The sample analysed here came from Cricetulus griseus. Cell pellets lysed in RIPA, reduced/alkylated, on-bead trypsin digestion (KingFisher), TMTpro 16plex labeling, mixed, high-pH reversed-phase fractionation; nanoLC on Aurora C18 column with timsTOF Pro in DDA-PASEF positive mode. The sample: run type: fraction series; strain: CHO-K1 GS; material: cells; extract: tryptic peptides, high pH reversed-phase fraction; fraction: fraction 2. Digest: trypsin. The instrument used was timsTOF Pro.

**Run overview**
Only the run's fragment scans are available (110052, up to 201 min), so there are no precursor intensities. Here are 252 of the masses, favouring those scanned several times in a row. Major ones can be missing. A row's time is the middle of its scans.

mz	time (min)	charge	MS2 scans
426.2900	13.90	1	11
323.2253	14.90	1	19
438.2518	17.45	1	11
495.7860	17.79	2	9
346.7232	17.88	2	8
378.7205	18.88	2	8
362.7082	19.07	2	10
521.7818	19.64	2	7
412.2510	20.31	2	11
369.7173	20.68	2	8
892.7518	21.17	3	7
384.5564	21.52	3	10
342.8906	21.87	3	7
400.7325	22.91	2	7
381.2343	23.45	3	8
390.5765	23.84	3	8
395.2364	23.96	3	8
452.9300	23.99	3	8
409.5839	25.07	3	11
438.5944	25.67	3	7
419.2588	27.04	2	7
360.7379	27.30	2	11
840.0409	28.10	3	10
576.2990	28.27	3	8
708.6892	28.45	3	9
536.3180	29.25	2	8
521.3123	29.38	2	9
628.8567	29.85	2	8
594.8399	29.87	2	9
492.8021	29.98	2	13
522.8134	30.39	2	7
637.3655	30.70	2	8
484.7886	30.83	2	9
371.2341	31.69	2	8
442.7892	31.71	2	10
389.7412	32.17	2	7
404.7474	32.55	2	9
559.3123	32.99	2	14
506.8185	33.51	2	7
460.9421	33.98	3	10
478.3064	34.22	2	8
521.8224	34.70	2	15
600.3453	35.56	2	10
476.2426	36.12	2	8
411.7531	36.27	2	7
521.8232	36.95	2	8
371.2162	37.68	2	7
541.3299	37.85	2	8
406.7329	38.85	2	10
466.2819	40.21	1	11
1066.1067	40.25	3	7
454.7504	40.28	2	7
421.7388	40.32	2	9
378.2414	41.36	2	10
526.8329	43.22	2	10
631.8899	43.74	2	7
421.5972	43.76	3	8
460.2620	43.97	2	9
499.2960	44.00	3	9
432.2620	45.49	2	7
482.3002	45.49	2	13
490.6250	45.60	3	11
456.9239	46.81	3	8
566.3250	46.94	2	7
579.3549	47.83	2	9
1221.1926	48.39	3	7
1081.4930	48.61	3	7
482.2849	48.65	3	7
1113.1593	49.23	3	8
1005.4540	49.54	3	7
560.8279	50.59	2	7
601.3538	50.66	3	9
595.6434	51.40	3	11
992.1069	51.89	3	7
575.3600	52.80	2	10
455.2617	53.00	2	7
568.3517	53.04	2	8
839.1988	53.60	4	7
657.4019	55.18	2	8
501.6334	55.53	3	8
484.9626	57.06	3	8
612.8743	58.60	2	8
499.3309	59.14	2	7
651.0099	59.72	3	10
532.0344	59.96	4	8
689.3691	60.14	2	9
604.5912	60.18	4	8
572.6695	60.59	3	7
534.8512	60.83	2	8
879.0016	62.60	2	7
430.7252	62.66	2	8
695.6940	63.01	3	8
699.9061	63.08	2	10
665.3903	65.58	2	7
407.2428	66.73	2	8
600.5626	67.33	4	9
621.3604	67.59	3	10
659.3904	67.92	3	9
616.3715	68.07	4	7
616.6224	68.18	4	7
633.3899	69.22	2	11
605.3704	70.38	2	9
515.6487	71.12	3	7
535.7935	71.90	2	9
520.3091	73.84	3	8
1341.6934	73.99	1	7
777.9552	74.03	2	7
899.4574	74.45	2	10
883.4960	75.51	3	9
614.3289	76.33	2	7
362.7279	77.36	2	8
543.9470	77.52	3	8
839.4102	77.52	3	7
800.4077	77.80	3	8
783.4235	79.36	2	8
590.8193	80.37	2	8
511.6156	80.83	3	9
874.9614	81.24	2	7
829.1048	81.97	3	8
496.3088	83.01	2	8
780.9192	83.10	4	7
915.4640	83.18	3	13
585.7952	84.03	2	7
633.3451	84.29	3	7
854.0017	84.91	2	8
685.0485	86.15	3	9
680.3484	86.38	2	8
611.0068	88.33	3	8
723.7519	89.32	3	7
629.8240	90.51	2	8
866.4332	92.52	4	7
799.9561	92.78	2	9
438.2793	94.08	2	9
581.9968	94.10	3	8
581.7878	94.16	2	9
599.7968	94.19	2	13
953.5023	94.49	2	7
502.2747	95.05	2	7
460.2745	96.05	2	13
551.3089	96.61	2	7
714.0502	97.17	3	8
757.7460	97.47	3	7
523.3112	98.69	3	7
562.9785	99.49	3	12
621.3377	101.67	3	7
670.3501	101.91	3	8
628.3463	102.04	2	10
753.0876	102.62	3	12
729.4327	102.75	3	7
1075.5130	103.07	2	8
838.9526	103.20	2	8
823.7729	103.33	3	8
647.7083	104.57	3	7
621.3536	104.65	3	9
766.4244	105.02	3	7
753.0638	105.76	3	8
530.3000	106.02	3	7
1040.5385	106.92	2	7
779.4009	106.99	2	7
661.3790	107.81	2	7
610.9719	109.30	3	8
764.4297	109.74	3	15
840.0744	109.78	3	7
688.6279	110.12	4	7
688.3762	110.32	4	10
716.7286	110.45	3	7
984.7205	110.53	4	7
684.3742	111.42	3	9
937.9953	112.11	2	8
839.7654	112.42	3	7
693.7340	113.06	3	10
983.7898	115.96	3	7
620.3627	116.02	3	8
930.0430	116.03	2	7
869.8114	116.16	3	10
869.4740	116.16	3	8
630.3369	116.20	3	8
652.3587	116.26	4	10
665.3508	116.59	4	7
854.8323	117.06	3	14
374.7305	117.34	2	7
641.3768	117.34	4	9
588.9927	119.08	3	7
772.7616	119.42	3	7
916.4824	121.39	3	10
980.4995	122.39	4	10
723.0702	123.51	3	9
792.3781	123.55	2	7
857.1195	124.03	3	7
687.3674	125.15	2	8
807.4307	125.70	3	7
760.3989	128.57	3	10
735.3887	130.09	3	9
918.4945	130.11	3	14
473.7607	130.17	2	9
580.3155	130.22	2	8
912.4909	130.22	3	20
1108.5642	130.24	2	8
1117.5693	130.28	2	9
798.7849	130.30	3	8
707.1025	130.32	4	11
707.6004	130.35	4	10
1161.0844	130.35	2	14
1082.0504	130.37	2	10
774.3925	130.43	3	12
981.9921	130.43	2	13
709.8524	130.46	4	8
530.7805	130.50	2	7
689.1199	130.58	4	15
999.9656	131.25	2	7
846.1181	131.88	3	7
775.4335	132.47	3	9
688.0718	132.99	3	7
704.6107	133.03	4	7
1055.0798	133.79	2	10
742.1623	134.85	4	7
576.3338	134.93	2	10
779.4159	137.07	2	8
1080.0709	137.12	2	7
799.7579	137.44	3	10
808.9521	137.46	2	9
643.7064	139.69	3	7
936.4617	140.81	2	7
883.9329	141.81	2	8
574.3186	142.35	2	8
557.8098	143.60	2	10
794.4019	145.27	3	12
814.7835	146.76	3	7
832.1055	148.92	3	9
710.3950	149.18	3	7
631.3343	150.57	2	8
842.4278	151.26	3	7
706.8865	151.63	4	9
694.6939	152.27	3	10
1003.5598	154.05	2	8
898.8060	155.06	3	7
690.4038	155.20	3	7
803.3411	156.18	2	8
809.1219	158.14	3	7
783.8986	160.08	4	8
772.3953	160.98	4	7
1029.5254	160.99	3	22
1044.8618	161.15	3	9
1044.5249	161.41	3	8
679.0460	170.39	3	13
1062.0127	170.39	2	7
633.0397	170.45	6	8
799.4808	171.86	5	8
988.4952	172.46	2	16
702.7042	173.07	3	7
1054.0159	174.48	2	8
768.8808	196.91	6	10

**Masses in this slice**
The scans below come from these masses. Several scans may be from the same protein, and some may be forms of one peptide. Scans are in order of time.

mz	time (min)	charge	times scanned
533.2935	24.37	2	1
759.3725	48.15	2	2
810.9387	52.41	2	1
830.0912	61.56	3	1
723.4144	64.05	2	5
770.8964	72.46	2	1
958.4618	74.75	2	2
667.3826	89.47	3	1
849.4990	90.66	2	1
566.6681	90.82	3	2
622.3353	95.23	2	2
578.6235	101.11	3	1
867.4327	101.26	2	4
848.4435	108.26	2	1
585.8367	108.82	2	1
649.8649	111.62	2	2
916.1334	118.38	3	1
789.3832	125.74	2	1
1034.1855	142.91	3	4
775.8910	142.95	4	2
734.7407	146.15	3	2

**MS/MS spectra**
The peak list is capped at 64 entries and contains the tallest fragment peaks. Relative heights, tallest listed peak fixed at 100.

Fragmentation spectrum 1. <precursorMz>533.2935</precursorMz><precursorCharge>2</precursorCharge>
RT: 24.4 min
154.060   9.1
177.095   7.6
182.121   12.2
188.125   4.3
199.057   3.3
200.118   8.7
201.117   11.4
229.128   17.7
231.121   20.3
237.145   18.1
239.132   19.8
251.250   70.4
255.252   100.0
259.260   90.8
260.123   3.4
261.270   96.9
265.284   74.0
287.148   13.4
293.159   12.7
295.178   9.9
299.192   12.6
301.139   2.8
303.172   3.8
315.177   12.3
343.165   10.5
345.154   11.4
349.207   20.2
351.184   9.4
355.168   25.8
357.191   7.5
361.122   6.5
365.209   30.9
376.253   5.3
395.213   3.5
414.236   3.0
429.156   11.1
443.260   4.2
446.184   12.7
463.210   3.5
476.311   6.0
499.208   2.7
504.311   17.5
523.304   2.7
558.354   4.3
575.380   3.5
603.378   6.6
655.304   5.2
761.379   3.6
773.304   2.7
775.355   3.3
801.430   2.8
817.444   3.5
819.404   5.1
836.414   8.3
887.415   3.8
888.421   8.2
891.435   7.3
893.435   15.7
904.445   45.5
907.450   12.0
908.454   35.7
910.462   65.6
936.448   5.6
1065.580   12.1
Ranked matches:
* [+304.2071]-AGAVC[+57.0215]QR [0.90]
Fragment ions:
154.060   9.1 [?]
177.095   7.6 [?]
182.121   12.2 [?]
188.125   4.3 [?]
199.057   3.3 [?]
200.118   8.7 [?]
201.117   11.4 [?]
229.128   17.7 [?]
231.121   20.3 [?]
237.145   18.1 [?]
239.132   19.8 [?]
251.250   70.4 [?]
255.252   100.0 [?]
259.260   90.8 [?]
260.123   3.4 [?]
261.270   96.9 [?]
265.284   74.0 [?]
287.148   13.4 [?]
293.159   12.7 [?]
295.178   9.9 [?]
299.192   12.6 [?]
301.139   2.8 [?]
303.172   3.8 [?]
315.177   12.3 [?]
343.165   10.5 [?]
345.154   11.4 [?]
349.207   20.2 [?]
351.184   9.4 [?]
355.168   25.8 [?]
357.191   7.5 [?]
361.122   6.5 [?]
365.209   30.9 [?]
376.253   5.3 [b1]
395.213   3.5 [?]
414.236   3.0 [?]
429.156   11.1 [?]
443.260   4.2 [?]
446.184   12.7 [y3-17]
463.210   3.5 [y3]
476.311   6.0 [a3]
499.208   2.7 [?]
504.311   17.5 [b3]
523.304   2.7 [?]
558.354   4.3 [?]
575.380   3.5 [?]
603.378   6.6 [b4]
655.304   5.2 [?]
761.379   3.6 [?]
773.304   2.7 [?]
775.355   3.3 [?]
801.430   2.8 [?]
817.444   3.5 [?]
819.404   5.1 [?]
836.414   8.3 [?]
887.415   3.8 [?]
888.421   8.2 [?]
891.435   7.3 [?]
893.435   15.7 [?]
904.445   45.5 [?]
907.450   12.0 [?]
908.454   35.7 [?]
910.462   65.6 [?]
936.448   5.6 [?]
1065.580   12.1 [precursor]

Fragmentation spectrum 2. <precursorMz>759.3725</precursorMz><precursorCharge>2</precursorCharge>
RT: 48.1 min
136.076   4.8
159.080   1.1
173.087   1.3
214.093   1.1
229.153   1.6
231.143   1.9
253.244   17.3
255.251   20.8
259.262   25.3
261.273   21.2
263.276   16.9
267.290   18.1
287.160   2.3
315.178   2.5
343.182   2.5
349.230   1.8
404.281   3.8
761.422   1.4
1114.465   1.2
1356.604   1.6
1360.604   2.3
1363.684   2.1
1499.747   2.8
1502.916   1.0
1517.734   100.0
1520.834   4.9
Ranked matches:
* [+304.2071]-VYSC[+57.0215]GEATNGR [0.60]
Fragment ions:
136.076   4.8 [Imm-Y]
159.080   1.1 [?]
173.087   1.3 [?]
214.093   1.1 [?]
229.153   1.6 [?]
231.143   1.9 [?]
253.244   17.3 [?]
255.251   20.8 [?]
259.262   25.3 [?]
261.273   21.2 [?]
263.276   16.9 [?]
267.290   18.1 [?]
287.160   2.3 [?]
315.178   2.5 [?]
343.182   2.5 [?]
349.230   1.8 [?]
404.281   3.8 [b1]
761.422   1.4 [?]
1114.465   1.2 [y10]
1356.604   1.6 [?]
1360.604   2.3 [?]
1363.684   2.1 [?]
1499.747   2.8 [?]
1502.916   1.0 [?]
1517.734   100.0 [precursor]
1520.834   4.9 [?]

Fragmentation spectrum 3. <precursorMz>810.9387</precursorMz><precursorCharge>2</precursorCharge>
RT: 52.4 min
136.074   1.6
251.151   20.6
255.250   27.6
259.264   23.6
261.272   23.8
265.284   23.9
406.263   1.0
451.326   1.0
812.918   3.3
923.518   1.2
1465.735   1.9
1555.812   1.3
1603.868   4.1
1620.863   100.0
Ranked matches:
* [+304.2071]-TEYQQESK[+304.2071] [0.90]
Fragment ions:
136.074   1.6 [Imm-Y]
251.151   20.6 [?]
255.250   27.6 [?]
259.264   23.6 [?]
261.272   23.8 [?]
265.284   23.9 [?]
406.263   1.0 [b1]
451.326   1.0 [y1]
812.918   3.3 [?]
923.518   1.2 [y5]
1465.735   1.9 [?]
1555.812   1.3 [?]
1603.868   4.1 [?]
1620.863   100.0 [precursor]

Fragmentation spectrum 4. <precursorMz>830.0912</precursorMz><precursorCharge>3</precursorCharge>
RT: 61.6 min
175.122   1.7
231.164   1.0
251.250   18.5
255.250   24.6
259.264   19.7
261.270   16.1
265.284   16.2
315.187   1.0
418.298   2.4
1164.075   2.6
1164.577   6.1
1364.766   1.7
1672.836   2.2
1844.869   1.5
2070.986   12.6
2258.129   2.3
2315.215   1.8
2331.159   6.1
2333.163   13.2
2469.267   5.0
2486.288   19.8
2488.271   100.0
Ranked matches:
* [+304.2071]-IPEGDK[+304.2071]DTGGTSSTSGSGAR [0.60]
Fragment ions:
175.122   1.7 [y1]
231.164   1.0 [?]
251.250   18.5 [?]
255.250   24.6 [?]
259.264   19.7 [?]
261.270   16.1 [?]
265.284   16.2 [?]
315.187   1.0 [?]
418.298   2.4 [b1]
1164.075   2.6 [?]
1164.577   6.1 [?]
1364.766   1.7 [?]
1672.836   2.2 [y15]
1844.869   1.5 [y17]
2070.986   12.6 [y19]
2258.129   2.3 [?]
2315.215   1.8 [?]
2331.159   6.1 [?]
2333.163   13.2 [?]
2469.267   5.0 [?]
2486.288   19.8 [?]
2488.271   100.0 [precursor]

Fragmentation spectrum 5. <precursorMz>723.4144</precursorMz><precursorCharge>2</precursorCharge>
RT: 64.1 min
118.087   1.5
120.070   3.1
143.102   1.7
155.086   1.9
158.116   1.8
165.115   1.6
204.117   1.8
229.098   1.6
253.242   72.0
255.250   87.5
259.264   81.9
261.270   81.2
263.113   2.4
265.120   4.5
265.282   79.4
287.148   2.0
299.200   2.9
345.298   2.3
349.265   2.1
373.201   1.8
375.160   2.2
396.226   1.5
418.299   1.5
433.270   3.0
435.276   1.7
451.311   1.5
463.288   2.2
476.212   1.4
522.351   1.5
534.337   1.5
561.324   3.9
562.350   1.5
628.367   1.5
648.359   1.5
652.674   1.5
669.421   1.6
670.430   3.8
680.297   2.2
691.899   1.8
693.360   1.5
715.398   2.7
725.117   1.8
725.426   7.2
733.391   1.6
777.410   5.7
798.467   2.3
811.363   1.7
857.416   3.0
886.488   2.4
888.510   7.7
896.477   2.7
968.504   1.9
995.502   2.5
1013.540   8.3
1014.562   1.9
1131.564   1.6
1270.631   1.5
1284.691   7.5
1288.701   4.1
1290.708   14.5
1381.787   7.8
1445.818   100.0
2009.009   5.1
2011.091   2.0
Ranked matches:
* [+304.2071]-QQSEFAK[+304.2071] [0.90]
Fragment ions:
118.087   1.5 [?]
120.070   3.1 [?]
143.102   1.7 [?]
155.086   1.9 [?]
158.116   1.8 [?]
165.115   1.6 [?]
204.117   1.8 [?]
229.098   1.6 [?]
253.242   72.0 [?]
255.250   87.5 [?]
259.264   81.9 [?]
261.270   81.2 [?]
263.113   2.4 [?]
265.120   4.5 [?]
265.282   79.4 [?]
287.148   2.0 [?]
299.200   2.9 [?]
345.298   2.3 [?]
349.265   2.1 [?]
373.201   1.8 [?]
375.160   2.2 [?]
396.226   1.5 [?]
418.299   1.5 [?]
433.270   3.0 [b1]
435.276   1.7 [?]
451.311   1.5 [y1]
463.288   2.2 [?]
476.212   1.4 [?]
522.351   1.5 [y2]
534.337   1.5 [?]
561.324   3.9 [b2]
562.350   1.5 [?]
628.367   1.5 [?]
648.359   1.5 [b3]
652.674   1.5 [?]
669.421   1.6 [y3]
670.430   3.8 [?]
680.297   2.2 [?]
691.899   1.8 [?]
693.360   1.5 [?]
715.398   2.7 [?]
725.117   1.8 [?]
725.426   7.2 [?]
733.391   1.6 [?]
777.410   5.7 [b4]
798.467   2.3 [y4]
811.363   1.7 [?]
857.416   3.0 [?]
886.488   2.4 [?]
888.510   7.7 [?]
896.477   2.7 [?]
968.504   1.9 [?]
995.502   2.5 [b6]
1013.540   8.3 [y6]
1014.562   1.9 [?]
1131.564   1.6 [?]
1270.631   1.5 [?]
1284.691   7.5 [?]
1288.701   4.1 [?]
1290.708   14.5 [?]
1381.787   7.8 [?]
1445.818   100.0 [precursor]
2009.009   5.1 [?]
2011.091   2.0 [?]

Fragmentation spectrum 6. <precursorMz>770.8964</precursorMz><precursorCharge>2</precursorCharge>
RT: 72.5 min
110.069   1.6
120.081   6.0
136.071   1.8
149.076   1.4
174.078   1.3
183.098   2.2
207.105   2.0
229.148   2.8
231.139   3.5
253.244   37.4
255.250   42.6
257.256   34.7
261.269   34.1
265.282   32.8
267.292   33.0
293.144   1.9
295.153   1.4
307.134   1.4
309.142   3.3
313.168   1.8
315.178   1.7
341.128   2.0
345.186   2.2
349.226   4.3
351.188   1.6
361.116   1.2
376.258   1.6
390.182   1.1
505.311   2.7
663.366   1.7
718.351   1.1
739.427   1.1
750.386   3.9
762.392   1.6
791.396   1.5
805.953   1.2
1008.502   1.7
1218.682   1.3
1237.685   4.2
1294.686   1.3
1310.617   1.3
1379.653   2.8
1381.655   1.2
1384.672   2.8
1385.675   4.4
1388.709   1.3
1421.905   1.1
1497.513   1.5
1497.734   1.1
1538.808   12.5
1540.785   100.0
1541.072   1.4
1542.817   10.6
Ranked matches:
* [+304.2071]-AENMQQNFVR [0.90]
Fragment ions:
110.069   1.6 [?]
120.081   6.0 [Imm-F]
136.071   1.8 [?]
149.076   1.4 [?]
174.078   1.3 [?]
183.098   2.2 [?]
207.105   2.0 [?]
229.148   2.8 [?]
231.139   3.5 [?]
253.244   37.4 [?]
255.250   42.6 [?]
257.256   34.7 [?]
261.269   34.1 [?]
265.282   32.8 [?]
267.292   33.0 [?]
293.144   1.9 [?]
295.153   1.4 [?]
307.134   1.4 [?]
309.142   3.3 [?]
313.168   1.8 [?]
315.178   1.7 [?]
341.128   2.0 [?]
345.186   2.2 [?]
349.226   4.3 [?]
351.188   1.6 [?]
361.116   1.2 [?]
376.258   1.6 [b1]
390.182   1.1 [?]
505.311   2.7 [?]
663.366   1.7 [y5]
718.351   1.1 [?]
739.427   1.1 [?]
750.386   3.9 [b4]
762.392   1.6 [precursor-17^2+]
791.396   1.5 [?]
805.953   1.2 [?]
1008.502   1.7 [?]
1218.682   1.3 [?]
1237.685   4.2 [?]
1294.686   1.3 [?]
1310.617   1.3 [?]
1379.653   2.8 [?]
1381.655   1.2 [?]
1384.672   2.8 [?]
1385.675   4.4 [?]
1388.709   1.3 [?]
1421.905   1.1 [?]
1497.513   1.5 [?]
1497.734   1.1 [?]
1538.808   12.5 [?]
1540.785   100.0 [precursor]
1541.072   1.4 [?]
1542.817   10.6 [?]

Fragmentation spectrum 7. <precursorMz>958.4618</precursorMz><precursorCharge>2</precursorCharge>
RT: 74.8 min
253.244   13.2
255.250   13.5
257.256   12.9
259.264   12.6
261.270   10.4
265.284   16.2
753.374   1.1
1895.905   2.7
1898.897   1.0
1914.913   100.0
Ranked matches:
* [+304.2071]-DFGEPGPSSGAGSAYGR [0.60]
Fragment ions:
253.244   13.2 [?]
255.250   13.5 [?]
257.256   12.9 [?]
259.264   12.6 [?]
261.270   10.4 [?]
265.284   16.2 [?]
753.374   1.1 [b4]
1895.905   2.7 [?]
1898.897   1.0 [?]
1914.913   100.0 [?]

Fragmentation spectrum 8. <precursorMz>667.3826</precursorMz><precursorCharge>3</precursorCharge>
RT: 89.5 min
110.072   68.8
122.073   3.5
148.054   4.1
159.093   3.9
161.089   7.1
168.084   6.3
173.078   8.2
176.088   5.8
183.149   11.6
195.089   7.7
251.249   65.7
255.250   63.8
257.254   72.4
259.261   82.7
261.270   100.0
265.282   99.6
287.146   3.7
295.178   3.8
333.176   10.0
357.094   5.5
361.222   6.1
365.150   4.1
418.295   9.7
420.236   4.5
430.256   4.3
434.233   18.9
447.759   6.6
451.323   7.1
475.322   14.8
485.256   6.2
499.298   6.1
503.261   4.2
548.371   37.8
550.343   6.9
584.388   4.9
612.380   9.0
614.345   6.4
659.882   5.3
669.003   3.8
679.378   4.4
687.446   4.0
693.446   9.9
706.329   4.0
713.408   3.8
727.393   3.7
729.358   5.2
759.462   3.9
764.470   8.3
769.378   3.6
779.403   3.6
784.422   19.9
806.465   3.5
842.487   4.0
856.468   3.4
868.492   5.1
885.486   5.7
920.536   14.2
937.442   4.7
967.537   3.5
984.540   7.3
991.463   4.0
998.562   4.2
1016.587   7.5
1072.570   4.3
Ranked matches:
* [+304.2071]-LGHGDTVPLEEPK[+304.2071] [0.99]
Fragment ions:
110.072   68.8 [Imm-H]
122.073   3.5 [?]
148.054   4.1 [?]
159.093   3.9 [?]
161.089   7.1 [?]
168.084   6.3 [?]
173.078   8.2 [?]
176.088   5.8 [?]
183.149   11.6 [?]
195.089   7.7 [?]
251.249   65.7 [?]
255.250   63.8 [?]
257.254   72.4 [?]
259.261   82.7 [?]
261.270   100.0 [?]
265.282   99.6 [?]
287.146   3.7 [?]
295.178   3.8 [?]
333.176   10.0 [?]
357.094   5.5 [?]
361.222   6.1 [?]
365.150   4.1 [?]
418.295   9.7 [b1]
420.236   4.5 [?]
430.256   4.3 [?]
434.233   18.9 [b6-18^2+]
447.759   6.6 [?]
451.323   7.1 [y1]
475.322   14.8 [b2]
485.256   6.2 [?]
499.298   6.1 [?]
503.261   4.2 [?]
548.371   37.8 [y2]
550.343   6.9 [?]
584.388   4.9 [a3]
612.380   9.0 [b3]
614.345   6.4 [?]
659.882   5.3 [?]
669.003   3.8 [?]
679.378   4.4 [?]
687.446   4.0 [?]
693.446   9.9 [?]
706.329   4.0 [?]
713.408   3.8 [?]
727.393   3.7 [?]
729.358   5.2 [?]
759.462   3.9 [?]
764.470   8.3 [?]
769.378   3.6 [?]
779.403   3.6 [?]
784.422   19.9 [b5]
806.465   3.5 [y4]
842.487   4.0 [?]
856.468   3.4 [?]
868.492   5.1 [?]
885.486   5.7 [b6]
920.536   14.2 [?]
937.442   4.7 [?]
967.537   3.5 [?]
984.540   7.3 [b7]
991.463   4.0 [?]
998.562   4.2 [?]
1016.587   7.5 [y6]
1072.570   4.3 [?]

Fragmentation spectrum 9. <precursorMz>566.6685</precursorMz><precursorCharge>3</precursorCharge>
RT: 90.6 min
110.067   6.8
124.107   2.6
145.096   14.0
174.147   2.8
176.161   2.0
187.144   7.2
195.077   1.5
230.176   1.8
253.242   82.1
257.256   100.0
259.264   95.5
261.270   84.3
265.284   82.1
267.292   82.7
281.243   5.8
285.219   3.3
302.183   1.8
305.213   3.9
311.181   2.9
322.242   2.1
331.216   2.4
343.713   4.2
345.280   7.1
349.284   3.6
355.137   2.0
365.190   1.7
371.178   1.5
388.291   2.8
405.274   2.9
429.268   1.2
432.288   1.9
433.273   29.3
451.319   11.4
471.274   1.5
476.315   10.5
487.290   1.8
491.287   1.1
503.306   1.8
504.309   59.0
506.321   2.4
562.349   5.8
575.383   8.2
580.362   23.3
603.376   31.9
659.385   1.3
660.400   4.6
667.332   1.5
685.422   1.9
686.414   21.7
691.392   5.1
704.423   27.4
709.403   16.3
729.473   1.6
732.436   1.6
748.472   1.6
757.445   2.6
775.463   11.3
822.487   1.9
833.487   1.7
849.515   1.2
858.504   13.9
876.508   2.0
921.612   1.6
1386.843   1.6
Ranked matches:
* [+304.2071]-QAVTATLEEK[+304.2071] [0.99]
Fragment ions:
110.067   6.8 [?]
124.107   2.6 [?]
145.096   14.0 [?]
174.147   2.8 [?]
176.161   2.0 [?]
187.144   7.2 [?]
195.077   1.5 [?]
230.176   1.8 [?]
253.242   82.1 [?]
257.256   100.0 [?]
259.264   95.5 [?]
261.270   84.3 [?]
265.284   82.1 [?]
267.292   82.7 [?]
281.243   5.8 [?]
285.219   3.3 [?]
302.183   1.8 [?]
305.213   3.9 [cleaved tag]
311.181   2.9 [?]
322.242   2.1 [?]
331.216   2.4 [?]
343.713   4.2 [?]
345.280   7.1 [?]
349.284   3.6 [?]
355.137   2.0 [?]
365.190   1.7 [?]
371.178   1.5 [?]
388.291   2.8 [?]
405.274   2.9 [a1]
429.268   1.2 [?]
432.288   1.9 [?]
433.273   29.3 [b1]
451.319   11.4 [y1]
471.274   1.5 [?]
476.315   10.5 [a2]
487.290   1.8 [?]
491.287   1.1 [?]
503.306   1.8 [?]
504.309   59.0 [b2]
506.321   2.4 [?]
562.349   5.8 [y2-18]
575.383   8.2 [a3]
580.362   23.3 [y2]
603.376   31.9 [b3]
659.385   1.3 [?]
660.400   4.6 [?]
667.332   1.5 [?]
685.422   1.9 [?]
686.414   21.7 [b4-18]
691.392   5.1 [y3-18]
704.423   27.4 [b4]
709.403   16.3 [y3]
729.473   1.6 [?]
732.436   1.6 [?]
748.472   1.6 [?]
757.445   2.6 [b5-18]
775.463   11.3 [b5]
822.487   1.9 [y4]
833.487   1.7 [?]
849.515   1.2 [?]
858.504   13.9 [b6-18]
876.508   2.0 [b6]
921.612   1.6 [?]
1386.843   1.6 [?]

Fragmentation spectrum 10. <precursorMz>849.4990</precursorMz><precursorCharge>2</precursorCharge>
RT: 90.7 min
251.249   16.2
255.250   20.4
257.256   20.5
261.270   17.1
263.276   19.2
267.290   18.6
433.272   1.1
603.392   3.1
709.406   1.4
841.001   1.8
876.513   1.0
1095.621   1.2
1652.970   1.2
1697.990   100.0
The same neutral mass as scan 9, at another charge and at about the same time. The peaks in common include that scan's b1, b6 and y3.
Ranked matches:
* [+304.2071]-QAVTATLEEK[+304.2071] [0.90]
Fragment ions:
251.249   16.2 [?]
255.250   20.4 [?]
257.256   20.5 [?]
261.270   17.1 [?]
263.276   19.2 [?]
267.290   18.6 [?]
433.272   1.1 [b1]
603.392   3.1 [?]
709.406   1.4 [y3]
841.001   1.8 [precursor-17^2+]
876.513   1.0 [b6]
1095.621   1.2 [y7]
1652.970   1.2 [?]
1697.990   100.0 [precursor]

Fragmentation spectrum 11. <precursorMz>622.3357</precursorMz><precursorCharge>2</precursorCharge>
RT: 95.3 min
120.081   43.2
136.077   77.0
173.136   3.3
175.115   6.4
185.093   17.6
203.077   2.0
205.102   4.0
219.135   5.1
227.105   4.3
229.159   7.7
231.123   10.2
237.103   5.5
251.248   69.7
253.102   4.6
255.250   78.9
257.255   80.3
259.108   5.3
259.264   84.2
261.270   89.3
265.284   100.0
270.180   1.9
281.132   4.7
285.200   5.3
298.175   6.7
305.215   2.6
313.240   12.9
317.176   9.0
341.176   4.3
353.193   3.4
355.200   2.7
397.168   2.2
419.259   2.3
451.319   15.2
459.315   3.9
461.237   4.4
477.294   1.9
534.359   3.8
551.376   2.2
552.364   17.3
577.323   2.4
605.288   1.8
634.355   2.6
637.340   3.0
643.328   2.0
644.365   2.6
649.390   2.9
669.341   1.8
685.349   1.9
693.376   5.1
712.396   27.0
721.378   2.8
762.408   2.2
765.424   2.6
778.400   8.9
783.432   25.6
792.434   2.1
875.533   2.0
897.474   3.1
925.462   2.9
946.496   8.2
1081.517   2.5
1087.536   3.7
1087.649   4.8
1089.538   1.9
Ranked matches:
* [+42.0106]-AALYAC[+57.0215]TK[+304.2071] [0.99]
Fragment ions:
120.081   43.2 [?]
136.077   77.0 [Imm-Y]
173.136   3.3 [?]
175.115   6.4 [?]
185.093   17.6 [b2]
203.077   2.0 [?]
205.102   4.0 [?]
219.135   5.1 [?]
227.105   4.3 [?]
229.159   7.7 [?]
231.123   10.2 [?]
237.103   5.5 [?]
251.248   69.7 [?]
253.102   4.6 [?]
255.250   78.9 [?]
257.255   80.3 [?]
259.108   5.3 [?]
259.264   84.2 [?]
261.270   89.3 [?]
265.284   100.0 [?]
270.180   1.9 [a3]
281.132   4.7 [?]
285.200   5.3 [?]
298.175   6.7 [b3]
305.215   2.6 [cleaved tag]
313.240   12.9 [?]
317.176   9.0 [?]
341.176   4.3 [?]
353.193   3.4 [?]
355.200   2.7 [?]
397.168   2.2 [?]
419.259   2.3 [?]
451.319   15.2 [y1]
459.315   3.9 [?]
461.237   4.4 [b4]
477.294   1.9 [?]
534.359   3.8 [y2-18]
551.376   2.2 [?]
552.364   17.3 [y2]
577.323   2.4 [?]
605.288   1.8 [?]
634.355   2.6 [?]
637.340   3.0 [?]
643.328   2.0 [?]
644.365   2.6 [?]
649.390   2.9 [?]
669.341   1.8 [?]
685.349   1.9 [?]
693.376   5.1 [?]
712.396   27.0 [y3]
721.378   2.8 [?]
762.408   2.2 [?]
765.424   2.6 [y4-18]
778.400   8.9 [?]
783.432   25.6 [y4]
792.434   2.1 [?]
875.533   2.0 [?]
897.474   3.1 [?]
925.462   2.9 [?]
946.496   8.2 [y5]
1081.517   2.5 [?]
1087.536   3.7 [?]
1087.649   4.8 [?]
1089.538   1.9 [?]

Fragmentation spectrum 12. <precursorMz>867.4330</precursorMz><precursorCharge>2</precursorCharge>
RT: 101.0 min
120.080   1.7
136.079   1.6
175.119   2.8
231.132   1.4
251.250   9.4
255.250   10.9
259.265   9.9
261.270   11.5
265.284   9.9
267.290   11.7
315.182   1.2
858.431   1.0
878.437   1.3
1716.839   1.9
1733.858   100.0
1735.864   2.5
Ranked matches:
* [+304.2071]-C[+57.0215]EGINISGNFYR [0.60]
Fragment ions:
120.080   1.7 [Imm-F]
136.079   1.6 [?]
175.119   2.8 [y1]
231.132   1.4 [?]
251.250   9.4 [?]
255.250   10.9 [?]
259.265   9.9 [?]
261.270   11.5 [?]
265.284   9.9 [?]
267.290   11.7 [?]
315.182   1.2 [?]
858.431   1.0 [precursor-18^2+]
878.437   1.3 [b5]
1716.839   1.9 [?]
1733.858   100.0 [precursor]
1735.864   2.5 [?]

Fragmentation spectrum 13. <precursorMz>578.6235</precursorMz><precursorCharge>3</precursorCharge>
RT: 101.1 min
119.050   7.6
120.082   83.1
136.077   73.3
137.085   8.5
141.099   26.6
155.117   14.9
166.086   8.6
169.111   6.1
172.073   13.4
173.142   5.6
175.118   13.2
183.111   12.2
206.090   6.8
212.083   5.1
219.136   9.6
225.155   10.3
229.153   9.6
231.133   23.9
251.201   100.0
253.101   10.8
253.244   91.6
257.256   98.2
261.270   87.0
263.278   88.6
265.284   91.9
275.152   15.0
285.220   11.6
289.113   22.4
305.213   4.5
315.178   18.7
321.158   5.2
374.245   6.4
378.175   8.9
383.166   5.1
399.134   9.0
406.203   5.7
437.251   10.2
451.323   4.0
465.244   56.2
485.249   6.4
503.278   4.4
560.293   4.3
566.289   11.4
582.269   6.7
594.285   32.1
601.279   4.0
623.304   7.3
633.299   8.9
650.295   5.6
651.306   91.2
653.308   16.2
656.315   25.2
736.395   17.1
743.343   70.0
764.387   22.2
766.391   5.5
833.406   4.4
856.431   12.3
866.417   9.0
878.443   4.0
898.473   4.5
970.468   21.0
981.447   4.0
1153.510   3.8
Ranked matches:
* [+304.2071]-C[+57.0215]EGINISGNFYR [0.99]
Fragment ions:
119.050   7.6 [?]
120.082   83.1 [Imm-F]
136.077   73.3 [Imm-Y]
137.085   8.5 [?]
141.099   26.6 [?]
155.117   14.9 [?]
166.086   8.6 [?]
169.111   6.1 [?]
172.073   13.4 [?]
173.142   5.6 [?]
175.118   13.2 [y1]
183.111   12.2 [?]
206.090   6.8 [?]
212.083   5.1 [?]
219.136   9.6 [?]
225.155   10.3 [?]
229.153   9.6 [?]
231.133   23.9 [?]
251.201   100.0 [?]
253.101   10.8 [?]
253.244   91.6 [?]
257.256   98.2 [?]
261.270   87.0 [?]
263.278   88.6 [?]
265.284   91.9 [?]
275.152   15.0 [?]
285.220   11.6 [?]
289.113   22.4 [?]
305.213   4.5 [cleaved tag]
315.178   18.7 [?]
321.158   5.2 [y2-17]
374.245   6.4 [?]
378.175   8.9 [?]
383.166   5.1 [?]
399.134   9.0 [?]
406.203   5.7 [?]
437.251   10.2 [a1]
451.323   4.0 [?]
465.244   56.2 [b1]
485.249   6.4 [y3]
503.278   4.4 [?]
560.293   4.3 [?]
566.289   11.4 [a2]
582.269   6.7 [y4-17]
594.285   32.1 [b2]
601.279   4.0 [?]
623.304   7.3 [a3]
633.299   8.9 [b3-18]
650.295   5.6 [?]
651.306   91.2 [b3]
653.308   16.2 [?]
656.315   25.2 [y5]
736.395   17.1 [a4]
743.343   70.0 [y6]
764.387   22.2 [b4]
766.391   5.5 [?]
833.406   4.4 [?]
856.431   12.3 [y7]
866.417   9.0 [?]
878.443   4.0 [?]
898.473   4.5 [?]
970.468   21.0 [y8]
981.447   4.0 [?]
1153.510   3.8 [?]

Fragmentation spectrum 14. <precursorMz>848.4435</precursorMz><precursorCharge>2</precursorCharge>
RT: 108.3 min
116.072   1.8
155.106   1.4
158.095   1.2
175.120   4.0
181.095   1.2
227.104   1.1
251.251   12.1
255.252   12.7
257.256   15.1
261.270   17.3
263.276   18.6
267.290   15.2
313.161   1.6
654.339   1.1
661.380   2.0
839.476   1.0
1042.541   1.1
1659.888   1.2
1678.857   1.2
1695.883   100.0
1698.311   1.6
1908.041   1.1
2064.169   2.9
Ranked matches:
* [+304.2071]-DFSPTLIEDQAR [0.60]
Fragment ions:
116.072   1.8 [?]
155.106   1.4 [?]
158.095   1.2 [y1-17]
175.120   4.0 [y1]
181.095   1.2 [?]
227.104   1.1 [?]
251.251   12.1 [?]
255.252   12.7 [?]
257.256   15.1 [?]
261.270   17.3 [?]
263.276   18.6 [?]
267.290   15.2 [?]
313.161   1.6 [?]
654.339   1.1 [b3]
661.380   2.0 [?]
839.476   1.0 [?]
1042.541   1.1 [y9]
1659.888   1.2 [?]
1678.857   1.2 [?]
1695.883   100.0 [precursor]
1698.311   1.6 [?]
1908.041   1.1 [?]
2064.169   2.9 [?]

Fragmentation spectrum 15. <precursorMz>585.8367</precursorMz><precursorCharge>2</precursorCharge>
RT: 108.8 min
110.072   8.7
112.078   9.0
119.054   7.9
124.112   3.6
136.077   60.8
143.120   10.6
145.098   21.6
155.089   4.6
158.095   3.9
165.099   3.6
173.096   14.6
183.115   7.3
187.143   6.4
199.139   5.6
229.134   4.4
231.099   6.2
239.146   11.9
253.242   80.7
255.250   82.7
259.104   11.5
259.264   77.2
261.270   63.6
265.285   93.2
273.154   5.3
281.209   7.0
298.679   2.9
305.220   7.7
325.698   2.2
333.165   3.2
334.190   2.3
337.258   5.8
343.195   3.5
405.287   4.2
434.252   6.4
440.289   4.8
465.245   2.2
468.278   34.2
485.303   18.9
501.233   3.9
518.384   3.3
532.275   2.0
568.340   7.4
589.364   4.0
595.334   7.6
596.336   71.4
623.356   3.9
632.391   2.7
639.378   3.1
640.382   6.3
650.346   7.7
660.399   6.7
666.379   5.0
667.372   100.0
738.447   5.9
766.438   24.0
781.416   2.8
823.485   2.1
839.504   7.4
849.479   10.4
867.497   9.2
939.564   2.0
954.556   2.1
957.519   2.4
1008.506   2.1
Ranked matches:
* [+304.2071]-YQAVTATL [0.90]
Fragment ions:
110.072   8.7 [?]
112.078   9.0 [?]
119.054   7.9 [?]
124.112   3.6 [?]
136.077   60.8 [Imm-Y]
143.120   10.6 [?]
145.098   21.6 [?]
155.089   4.6 [?]
158.095   3.9 [?]
165.099   3.6 [?]
173.096   14.6 [?]
183.115   7.3 [?]
187.143   6.4 [?]
199.139   5.6 [?]
229.134   4.4 [?]
231.099   6.2 [?]
239.146   11.9 [?]
253.242   80.7 [?]
255.250   82.7 [?]
259.104   11.5 [?]
259.264   77.2 [?]
261.270   63.6 [?]
265.285   93.2 [?]
273.154   5.3 [?]
281.209   7.0 [?]
298.679   2.9 [?]
305.220   7.7 [?]
325.698   2.2 [?]
333.165   3.2 [?]
334.190   2.3 [?]
337.258   5.8 [?]
343.195   3.5 [internal AVTA]
405.287   4.2 [?]
434.252   6.4 [?]
440.289   4.8 [?]
465.245   2.2 [?]
468.278   34.2 [b1]
485.303   18.9 [?]
501.233   3.9 [?]
518.384   3.3 [?]
532.275   2.0 [?]
568.340   7.4 [a2]
589.364   4.0 [?]
595.334   7.6 [?]
596.336   71.4 [b2]
623.356   3.9 [?]
632.391   2.7 [?]
639.378   3.1 [a3]
640.382   6.3 [?]
650.346   7.7 [b3-17]
660.399   6.7 [?]
666.379   5.0 [?]
667.372   100.0 [b3]
738.447   5.9 [a4]
766.438   24.0 [b4]
781.416   2.8 [?]
823.485   2.1 [?]
839.504   7.4 [?]
849.479   10.4 [b5-18]
867.497   9.2 [b5]
939.564   2.0 [?]
954.556   2.1 [?]
957.519   2.4 [?]
1008.506   2.1 [?]

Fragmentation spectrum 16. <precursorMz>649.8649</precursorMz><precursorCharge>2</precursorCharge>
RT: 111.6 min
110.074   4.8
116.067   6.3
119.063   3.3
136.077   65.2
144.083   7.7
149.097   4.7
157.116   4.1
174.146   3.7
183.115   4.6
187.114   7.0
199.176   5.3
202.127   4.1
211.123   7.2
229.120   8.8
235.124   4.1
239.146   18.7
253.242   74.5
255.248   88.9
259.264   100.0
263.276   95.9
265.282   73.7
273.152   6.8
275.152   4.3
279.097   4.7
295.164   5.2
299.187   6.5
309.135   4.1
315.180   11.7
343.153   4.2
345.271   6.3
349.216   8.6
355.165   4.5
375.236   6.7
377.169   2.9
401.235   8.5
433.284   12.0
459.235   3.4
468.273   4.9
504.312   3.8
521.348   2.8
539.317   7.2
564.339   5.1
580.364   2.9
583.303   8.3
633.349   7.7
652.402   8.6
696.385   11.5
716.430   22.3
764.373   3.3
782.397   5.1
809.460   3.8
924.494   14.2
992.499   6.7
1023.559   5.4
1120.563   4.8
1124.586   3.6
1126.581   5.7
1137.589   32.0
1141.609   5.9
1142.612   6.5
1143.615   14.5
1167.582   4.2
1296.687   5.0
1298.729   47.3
Ranked matches:
* [+304.2071]-YDLLDVTR [0.99]
Fragment ions:
110.074   4.8 [?]
116.067   6.3 [?]
119.063   3.3 [?]
136.077   65.2 [Imm-Y]
144.083   7.7 [?]
149.097   4.7 [?]
157.116   4.1 [?]
174.146   3.7 [?]
183.115   4.6 [?]
187.114   7.0 [?]
199.176   5.3 [?]
202.127   4.1 [?]
211.123   7.2 [?]
229.120   8.8 [?]
235.124   4.1 [?]
239.146   18.7 [?]
253.242   74.5 [?]
255.248   88.9 [?]
259.264   100.0 [?]
263.276   95.9 [?]
265.282   73.7 [?]
273.152   6.8 [?]
275.152   4.3 [?]
279.097   4.7 [?]
295.164   5.2 [?]
299.187   6.5 [?]
309.135   4.1 [?]
315.180   11.7 [?]
343.153   4.2 [?]
345.271   6.3 [?]
349.216   8.6 [?]
355.165   4.5 [?]
375.236   6.7 [y3]
377.169   2.9 [?]
401.235   8.5 [?]
433.284   12.0 [?]
459.235   3.4 [?]
468.273   4.9 [b1]
504.312   3.8 [?]
521.348   2.8 [?]
539.317   7.2 [?]
564.339   5.1 [?]
580.364   2.9 [?]
583.303   8.3 [b2]
633.349   7.7 [?]
652.402   8.6 [?]
696.385   11.5 [b3]
716.430   22.3 [y6]
764.373   3.3 [?]
782.397   5.1 [?]
809.460   3.8 [b4]
924.494   14.2 [b5]
992.499   6.7 [?]
1023.559   5.4 [b6]
1120.563   4.8 [?]
1124.586   3.6 [?]
1126.581   5.7 [?]
1137.589   32.0 [?]
1141.609   5.9 [?]
1142.612   6.5 [?]
1143.615   14.5 [?]
1167.582   4.2 [?]
1296.687   5.0 [?]
1298.729   47.3 [?]

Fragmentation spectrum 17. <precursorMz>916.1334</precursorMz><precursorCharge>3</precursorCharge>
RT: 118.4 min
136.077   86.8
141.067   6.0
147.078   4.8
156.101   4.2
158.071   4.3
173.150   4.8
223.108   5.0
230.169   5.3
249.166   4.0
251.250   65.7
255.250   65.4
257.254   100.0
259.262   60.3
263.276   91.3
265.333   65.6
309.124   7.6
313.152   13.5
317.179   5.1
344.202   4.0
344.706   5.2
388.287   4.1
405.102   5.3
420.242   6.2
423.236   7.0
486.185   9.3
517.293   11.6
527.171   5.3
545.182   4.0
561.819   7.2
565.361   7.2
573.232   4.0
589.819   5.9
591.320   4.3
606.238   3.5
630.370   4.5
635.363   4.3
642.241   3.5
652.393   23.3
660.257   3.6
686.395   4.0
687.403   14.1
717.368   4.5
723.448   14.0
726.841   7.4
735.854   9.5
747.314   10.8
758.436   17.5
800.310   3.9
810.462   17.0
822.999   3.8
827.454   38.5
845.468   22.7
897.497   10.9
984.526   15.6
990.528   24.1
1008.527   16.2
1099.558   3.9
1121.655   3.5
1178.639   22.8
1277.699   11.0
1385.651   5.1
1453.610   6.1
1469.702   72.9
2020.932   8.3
Ranked matches:
* [+304.2071]-DPLGASYLGVPSDADSSSASNK[+304.2071] [0.99]
Fragment ions:
136.077   86.8 [Imm-Y]
141.067   6.0 [?]
147.078   4.8 [?]
156.101   4.2 [?]
158.071   4.3 [?]
173.150   4.8 [?]
223.108   5.0 [?]
230.169   5.3 [?]
249.166   4.0 [?]
251.250   65.7 [?]
255.250   65.4 [?]
257.254   100.0 [?]
259.262   60.3 [?]
263.276   91.3 [?]
265.333   65.6 [?]
309.124   7.6 [?]
313.152   13.5 [?]
317.179   5.1 [?]
344.202   4.0 [?]
344.706   5.2 [?]
388.287   4.1 [?]
405.102   5.3 [?]
420.242   6.2 [b1]
423.236   7.0 [?]
486.185   9.3 [internal PSDAD]
517.293   11.6 [b2]
527.171   5.3 [?]
545.182   4.0 [?]
561.819   7.2 [?]
565.361   7.2 [y2]
573.232   4.0 [?]
589.819   5.9 [?]
591.320   4.3 [?]
606.238   3.5 [?]
630.370   4.5 [b3]
635.363   4.3 [y3-17]
642.241   3.5 [?]
652.393   23.3 [y3]
660.257   3.6 [?]
686.395   4.0 [?]
687.403   14.1 [b4]
717.368   4.5 [?]
723.448   14.0 [?]
726.841   7.4 [y12-17^2+]
735.854   9.5 [?]
747.314   10.8 [?]
758.436   17.5 [b5]
800.310   3.9 [?]
810.462   17.0 [y5]
822.999   3.8 [?]
827.454   38.5 [b6-18]
845.468   22.7 [b6]
897.497   10.9 [y6]
984.526   15.6 [y7]
990.528   24.1 [b7-18]
1008.527   16.2 [b7]
1099.558   3.9 [y8]
1121.655   3.5 [?]
1178.639   22.8 [b9]
1277.699   11.0 [b10]
1385.651   5.1 [?]
1453.610   6.1 [?]
1469.702   72.9 [y12]
2020.932   8.3 [?]

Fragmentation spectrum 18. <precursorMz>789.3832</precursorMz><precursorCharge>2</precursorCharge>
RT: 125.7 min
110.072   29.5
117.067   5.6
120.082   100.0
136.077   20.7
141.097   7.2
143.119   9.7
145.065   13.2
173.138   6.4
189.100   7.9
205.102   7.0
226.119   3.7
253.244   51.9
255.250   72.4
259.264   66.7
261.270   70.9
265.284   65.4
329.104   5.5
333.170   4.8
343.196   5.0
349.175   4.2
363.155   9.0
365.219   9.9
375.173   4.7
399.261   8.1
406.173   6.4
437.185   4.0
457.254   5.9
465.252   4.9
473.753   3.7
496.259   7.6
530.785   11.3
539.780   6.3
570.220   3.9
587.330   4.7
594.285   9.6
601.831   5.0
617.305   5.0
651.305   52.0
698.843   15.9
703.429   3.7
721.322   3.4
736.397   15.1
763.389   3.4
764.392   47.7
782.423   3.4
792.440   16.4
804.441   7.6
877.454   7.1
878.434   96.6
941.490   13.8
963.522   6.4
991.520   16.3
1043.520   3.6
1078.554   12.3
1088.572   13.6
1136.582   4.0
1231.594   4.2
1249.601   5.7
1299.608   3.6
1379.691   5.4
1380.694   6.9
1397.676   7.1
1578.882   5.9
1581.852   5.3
Relative to scan 13, this peptide measures about 156.10 Da lighter. The peaks in common include that scan's b1, b2, b3 and b4.
Ranked matches:
* [+304.2071]-C[+57.0215]EGINISGNFY [0.99]
Fragment ions:
110.072   29.5 [?]
117.067   5.6 [?]
120.082   100.0 [Imm-F]
136.077   20.7 [Imm-Y]
141.097   7.2 [?]
143.119   9.7 [?]
145.065   13.2 [?]
173.138   6.4 [?]
189.100   7.9 [?]
205.102   7.0 [?]
226.119   3.7 [?]
253.244   51.9 [?]
255.250   72.4 [?]
259.264   66.7 [?]
261.270   70.9 [?]
265.284   65.4 [?]
329.104   5.5 [?]
333.170   4.8 [?]
343.196   5.0 [?]
349.175   4.2 [?]
363.155   9.0 [?]
365.219   9.9 [?]
375.173   4.7 [?]
399.261   8.1 [?]
406.173   6.4 [internal SGNF]
437.185   4.0 [?]
457.254   5.9 [?]
465.252   4.9 [b1]
473.753   3.7 [?]
496.259   7.6 [?]
530.785   11.3 [?]
539.780   6.3 [?]
570.220   3.9 [y5-17]
587.330   4.7 [?]
594.285   9.6 [b2]
601.831   5.0 [?]
617.305   5.0 [?]
651.305   52.0 [b3]
698.843   15.9 [?]
703.429   3.7 [?]
721.322   3.4 [?]
736.397   15.1 [a4]
763.389   3.4 [?]
764.392   47.7 [b4]
782.423   3.4 [?]
792.440   16.4 [?]
804.441   7.6 [?]
877.454   7.1 [?]
878.434   96.6 [b5]
941.490   13.8 [?]
963.522   6.4 [a6]
991.520   16.3 [b6]
1043.520   3.6 [?]
1078.554   12.3 [b7]
1088.572   13.6 [?]
1136.582   4.0 [?]
1231.594   4.2 [b9-18]
1249.601   5.7 [b9]
1299.608   3.6 [?]
1379.691   5.4 [?]
1380.694   6.9 [?]
1397.676   7.1 [?]
1578.882   5.9 [?]
1581.852   5.3 [?]

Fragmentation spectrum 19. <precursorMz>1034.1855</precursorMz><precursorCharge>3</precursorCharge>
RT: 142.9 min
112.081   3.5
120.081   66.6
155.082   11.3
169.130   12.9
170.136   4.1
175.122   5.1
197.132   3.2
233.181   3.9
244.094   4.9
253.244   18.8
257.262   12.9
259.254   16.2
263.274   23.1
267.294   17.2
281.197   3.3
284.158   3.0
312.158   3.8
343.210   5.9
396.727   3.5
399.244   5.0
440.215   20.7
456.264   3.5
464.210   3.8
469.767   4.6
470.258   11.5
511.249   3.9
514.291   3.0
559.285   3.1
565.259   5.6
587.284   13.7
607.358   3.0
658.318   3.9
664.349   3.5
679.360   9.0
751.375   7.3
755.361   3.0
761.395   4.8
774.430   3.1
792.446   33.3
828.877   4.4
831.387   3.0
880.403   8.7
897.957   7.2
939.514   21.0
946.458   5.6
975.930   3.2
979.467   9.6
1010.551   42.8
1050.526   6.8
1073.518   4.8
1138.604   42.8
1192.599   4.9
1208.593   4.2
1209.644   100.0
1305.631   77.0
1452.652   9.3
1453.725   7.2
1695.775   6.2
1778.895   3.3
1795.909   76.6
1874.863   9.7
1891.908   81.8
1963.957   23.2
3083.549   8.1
Ranked matches:
* [+304.2071]-TSGELFAQAPVDQFPGTAVESVTDSSR [0.99]
Fragment ions:
112.081   3.5 [?]
120.081   66.6 [Imm-F]
155.082   11.3 [internal PG]
169.130   12.9 [?]
170.136   4.1 [?]
175.122   5.1 [y1]
197.132   3.2 [?]
233.181   3.9 [?]
244.094   4.9 [internal DQ]
253.244   18.8 [?]
257.262   12.9 [?]
259.254   16.2 [?]
263.274   23.1 [?]
267.294   17.2 [?]
281.197   3.3 [?]
284.158   3.0 [?]
312.158   3.8 [internal PVD]
343.210   5.9 [?]
396.727   3.5 [?]
399.244   5.0 [?]
440.215   20.7 [internal PVDQ]
456.264   3.5 [?]
464.210   3.8 [y4]
469.767   4.6 [?]
470.258   11.5 [?]
511.249   3.9 [?]
514.291   3.0 [?]
559.285   3.1 [?]
565.259   5.6 [y5]
587.284   13.7 [internal PVDQF]
607.358   3.0 [?]
658.318   3.9 [?]
664.349   3.5 [?]
679.360   9.0 [b4]
751.375   7.3 [?]
755.361   3.0 [?]
761.395   4.8 [?]
774.430   3.1 [b5-18]
792.446   33.3 [b5]
828.877   4.4 [?]
831.387   3.0 [?]
880.403   8.7 [y8]
897.957   7.2 [?]
939.514   21.0 [b6]
946.458   5.6 [y18^2+]
975.930   3.2 [?]
979.467   9.6 [y9]
1010.551   42.8 [b7]
1050.526   6.8 [?]
1073.518   4.8 [?]
1138.604   42.8 [b8]
1192.599   4.9 [?]
1208.593   4.2 [y12]
1209.644   100.0 [b9]
1305.631   77.0 [y13]
1452.652   9.3 [?]
1453.725   7.2 [?]
1695.775   6.2 [y16]
1778.895   3.3 [b14-17]
1795.909   76.6 [b14]
1874.863   9.7 [y18-17]
1891.908   81.8 [y18]
1963.957   23.2 [?]
3083.549   8.1 [?]

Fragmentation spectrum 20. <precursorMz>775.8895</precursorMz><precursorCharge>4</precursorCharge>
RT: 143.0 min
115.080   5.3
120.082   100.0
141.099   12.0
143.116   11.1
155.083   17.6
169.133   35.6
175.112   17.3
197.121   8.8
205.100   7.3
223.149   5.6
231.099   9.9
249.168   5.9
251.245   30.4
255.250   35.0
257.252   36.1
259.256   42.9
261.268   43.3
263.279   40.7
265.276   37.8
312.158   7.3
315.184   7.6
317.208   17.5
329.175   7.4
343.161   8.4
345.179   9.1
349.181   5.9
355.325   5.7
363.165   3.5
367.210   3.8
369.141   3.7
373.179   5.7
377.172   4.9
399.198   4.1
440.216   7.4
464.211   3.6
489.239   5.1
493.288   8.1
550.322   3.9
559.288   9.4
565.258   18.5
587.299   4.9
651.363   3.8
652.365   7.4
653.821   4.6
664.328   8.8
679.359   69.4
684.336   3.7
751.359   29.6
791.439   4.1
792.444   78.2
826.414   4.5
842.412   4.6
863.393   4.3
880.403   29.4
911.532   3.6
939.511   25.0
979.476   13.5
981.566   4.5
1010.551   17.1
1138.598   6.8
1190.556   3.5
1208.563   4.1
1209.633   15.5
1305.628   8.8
The same neutral mass as scan 19, at another charge and at about the same time. Shared peaks include scan 19's b7, b8, b9, y4, y5, y8, y9 and y13.
Ranked matches:
* [+304.2071]-TSGELFAQAPVDQFPGTAVESVTDSSR [0.99]
Fragment ions:
115.080   5.3 [?]
120.082   100.0 [Imm-F]
141.099   12.0 [?]
143.116   11.1 [?]
155.083   17.6 [internal PG]
169.133   35.6 [?]
175.112   17.3 [?]
197.121   8.8 [?]
205.100   7.3 [?]
223.149   5.6 [?]
231.099   9.9 [?]
249.168   5.9 [?]
251.245   30.4 [?]
255.250   35.0 [?]
257.252   36.1 [?]
259.256   42.9 [?]
261.268   43.3 [?]
263.279   40.7 [?]
265.276   37.8 [?]
312.158   7.3 [internal PVD]
315.184   7.6 [?]
317.208   17.5 [?]
329.175   7.4 [?]
343.161   8.4 [internal VDQ]
345.179   9.1 [?]
349.181   5.9 [y3]
355.325   5.7 [?]
363.165   3.5 [?]
367.210   3.8 [?]
369.141   3.7 [?]
373.179   5.7 [?]
377.172   4.9 [?]
399.198   4.1 [?]
440.216   7.4 [internal PVDQ]
464.211   3.6 [y4]
489.239   5.1 [?]
493.288   8.1 [?]
550.322   3.9 [b3]
559.288   9.4 [?]
565.258   18.5 [y5]
587.299   4.9 [?]
651.363   3.8 [a4]
652.365   7.4 [?]
653.821   4.6 [?]
664.328   8.8 [y6]
679.359   69.4 [b4]
684.336   3.7 [internal PVDQFP]
751.359   29.6 [y7]
791.439   4.1 [?]
792.444   78.2 [b5]
826.414   4.5 [?]
842.412   4.6 [?]
863.393   4.3 [?]
880.403   29.4 [y8]
911.532   3.6 [?]
939.511   25.0 [b6]
979.476   13.5 [y9]
981.566   4.5 [?]
1010.551   17.1 [b7]
1138.598   6.8 [b8]
1190.556   3.5 [y12-18]
1208.563   4.1 [y12]
1209.633   15.5 [b9]
1305.628   8.8 [y13]

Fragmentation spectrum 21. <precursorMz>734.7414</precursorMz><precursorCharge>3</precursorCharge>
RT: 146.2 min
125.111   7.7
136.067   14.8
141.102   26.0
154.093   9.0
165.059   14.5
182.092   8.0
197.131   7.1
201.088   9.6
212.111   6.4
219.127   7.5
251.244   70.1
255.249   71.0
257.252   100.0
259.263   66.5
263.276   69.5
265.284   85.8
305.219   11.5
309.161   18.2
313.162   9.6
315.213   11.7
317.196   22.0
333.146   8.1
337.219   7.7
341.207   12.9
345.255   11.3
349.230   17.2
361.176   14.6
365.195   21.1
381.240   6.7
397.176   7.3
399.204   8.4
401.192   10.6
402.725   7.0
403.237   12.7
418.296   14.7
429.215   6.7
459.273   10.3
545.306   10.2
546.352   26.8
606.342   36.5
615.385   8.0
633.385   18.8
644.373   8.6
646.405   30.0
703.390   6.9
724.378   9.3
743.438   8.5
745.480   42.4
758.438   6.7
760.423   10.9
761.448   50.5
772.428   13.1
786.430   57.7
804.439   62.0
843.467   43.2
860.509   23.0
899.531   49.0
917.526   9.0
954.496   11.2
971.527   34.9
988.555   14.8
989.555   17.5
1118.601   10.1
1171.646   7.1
Ranked matches:
* [+304.2071]-LQSQVEELQAQVEQLR [0.99]
Fragment ions:
125.111   7.7 [?]
136.067   14.8 [?]
141.102   26.0 [?]
154.093   9.0 [?]
165.059   14.5 [?]
182.092   8.0 [?]
197.131   7.1 [?]
201.088   9.6 [?]
212.111   6.4 [?]
219.127   7.5 [?]
251.244   70.1 [?]
255.249   71.0 [?]
257.252   100.0 [?]
259.263   66.5 [?]
263.276   69.5 [?]
265.284   85.8 [?]
305.219   11.5 [?]
309.161   18.2 [?]
313.162   9.6 [?]
315.213   11.7 [?]
317.196   22.0 [?]
333.146   8.1 [?]
337.219   7.7 [?]
341.207   12.9 [?]
345.255   11.3 [?]
349.230   17.2 [?]
361.176   14.6 [?]
365.195   21.1 [?]
381.240   6.7 [?]
397.176   7.3 [?]
399.204   8.4 [?]
401.192   10.6 [?]
402.725   7.0 [?]
403.237   12.7 [?]
418.296   14.7 [b1]
429.215   6.7 [?]
459.273   10.3 [?]
545.306   10.2 [y4]
546.352   26.8 [b2]
606.342   36.5 [?]
615.385   8.0 [b3-18]
633.385   18.8 [b3]
644.373   8.6 [y5]
646.405   30.0 [?]
703.390   6.9 [?]
724.378   9.3 [?]
743.438   8.5 [b4-18]
745.480   42.4 [?]
758.438   6.7 [?]
760.423   10.9 [?]
761.448   50.5 [b4]
772.428   13.1 [y6]
786.430   57.7 [?]
804.439   62.0 [?]
843.467   43.2 [y7]
860.509   23.0 [b5]
899.531   49.0 [?]
917.526   9.0 [?]
954.496   11.2 [y8-17]
971.527   34.9 [y8]
988.555   14.8 [?]
989.555   17.5 [b6]
1118.601   10.1 [b7]
1171.646   7.1 [?]

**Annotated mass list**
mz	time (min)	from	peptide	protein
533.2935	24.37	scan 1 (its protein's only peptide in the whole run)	[+304.2071]-AGAVC[+57.0215]QR	Cadherin EGF LAG seven-pass G-type receptor 3 (G3HKN9) (rests on one peptide)
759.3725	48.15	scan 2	[+304.2071]-VYSC[+57.0215]GEATNGR (uncertain)	Herc2, if the peptide is right
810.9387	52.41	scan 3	[+304.2071]-TEYQQESK[+304.2071]	Family with sequence similarity 76, member A (A0A8C2LNB4)
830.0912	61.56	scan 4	[+304.2071]-IPEGDK[+304.2071]DTGGTSSTSGSGAR (uncertain)	Fosl1, if the peptide is right
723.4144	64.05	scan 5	[+304.2071]-QQSEFAK[+304.2071]	Necap2
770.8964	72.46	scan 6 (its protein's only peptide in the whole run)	[+304.2071]-AENMQQNFVR	Znhit6 (rests on one peptide)
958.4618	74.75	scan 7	[+304.2071]-DFGEPGPSSGAGSAYGR (uncertain)	Fosl1, if the peptide is right
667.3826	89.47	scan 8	[+304.2071]-LGHGDTVPLEEPK[+304.2071]	Herc2
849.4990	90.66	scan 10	[+304.2071]-QAVTATLEEK[+304.2071]	Rpl13a
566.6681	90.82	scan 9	[+304.2071]-QAVTATLEEK[+304.2071]	Rpl13a
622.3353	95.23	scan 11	[+42.0106]-AALYAC[+57.0215]TK[+304.2071]	Family with sequence similarity 76, member A (A0A8C2LNB4)
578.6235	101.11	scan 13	[+304.2071]-C[+57.0215]EGINISGNFYR	Rpl13a
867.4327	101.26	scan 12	[+304.2071]-C[+57.0215]EGINISGNFYR (uncertain)	Rpl13a, if the peptide is right
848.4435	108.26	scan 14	[+304.2071]-DFSPTLIEDQAR (uncertain)	Tut7, if the peptide is right
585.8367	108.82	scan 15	[+304.2071]-YQAVTATL	Rpl13a
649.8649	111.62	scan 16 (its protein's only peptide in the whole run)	[+304.2071]-YDLLDVTR	Naglu (rests on one peptide)
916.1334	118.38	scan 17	[+304.2071]-DPLGASYLGVPSDADSSSASNK[+304.2071]	Herc2
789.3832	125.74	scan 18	[+304.2071]-C[+57.0215]EGINISGNFY	Rpl13a
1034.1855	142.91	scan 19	[+304.2071]-TSGELFAQAPVDQFPGTAVESVTDSSR	Necap2
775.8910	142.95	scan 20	[+304.2071]-TSGELFAQAPVDQFPGTAVESVTDSSR	Necap2
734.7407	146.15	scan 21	[+304.2071]-LQSQVEELQAQVEQLR	Cdr2l

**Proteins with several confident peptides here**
- Scans 3 and 11: 2 peptides of Family with sequence similarity 76, member A (LOC100764627, A0A8C2LNB4). These scans cover residues 2-9 and 43-50 of its 307 residues.
- Scans 5, 19 and 20: 2 peptides of Adaptin ear-binding coat-associated protein 2 (Necap2, A0A8C2MHK8). These scans cover residues 63-89 and 131-137 of its 267 residues.
- Scans 8 and 17: 2 peptides of E3 ubiquitin-protein ligase HERC2 (Herc2, A0A8C2N1Z2). These scans cover residues 528-540 and 3346-3367 of its 4836 residues. Scan 2 may belong here too.
- Scans 9, 10, 13, 15 and 18: 4 peptides of Large ribosomal subunit protein uL13 (Rpl13a, A0A8C2MI56). These scans cover residues 38-49 and 149-159 of its 203 residues. Scan 12 may belong here too.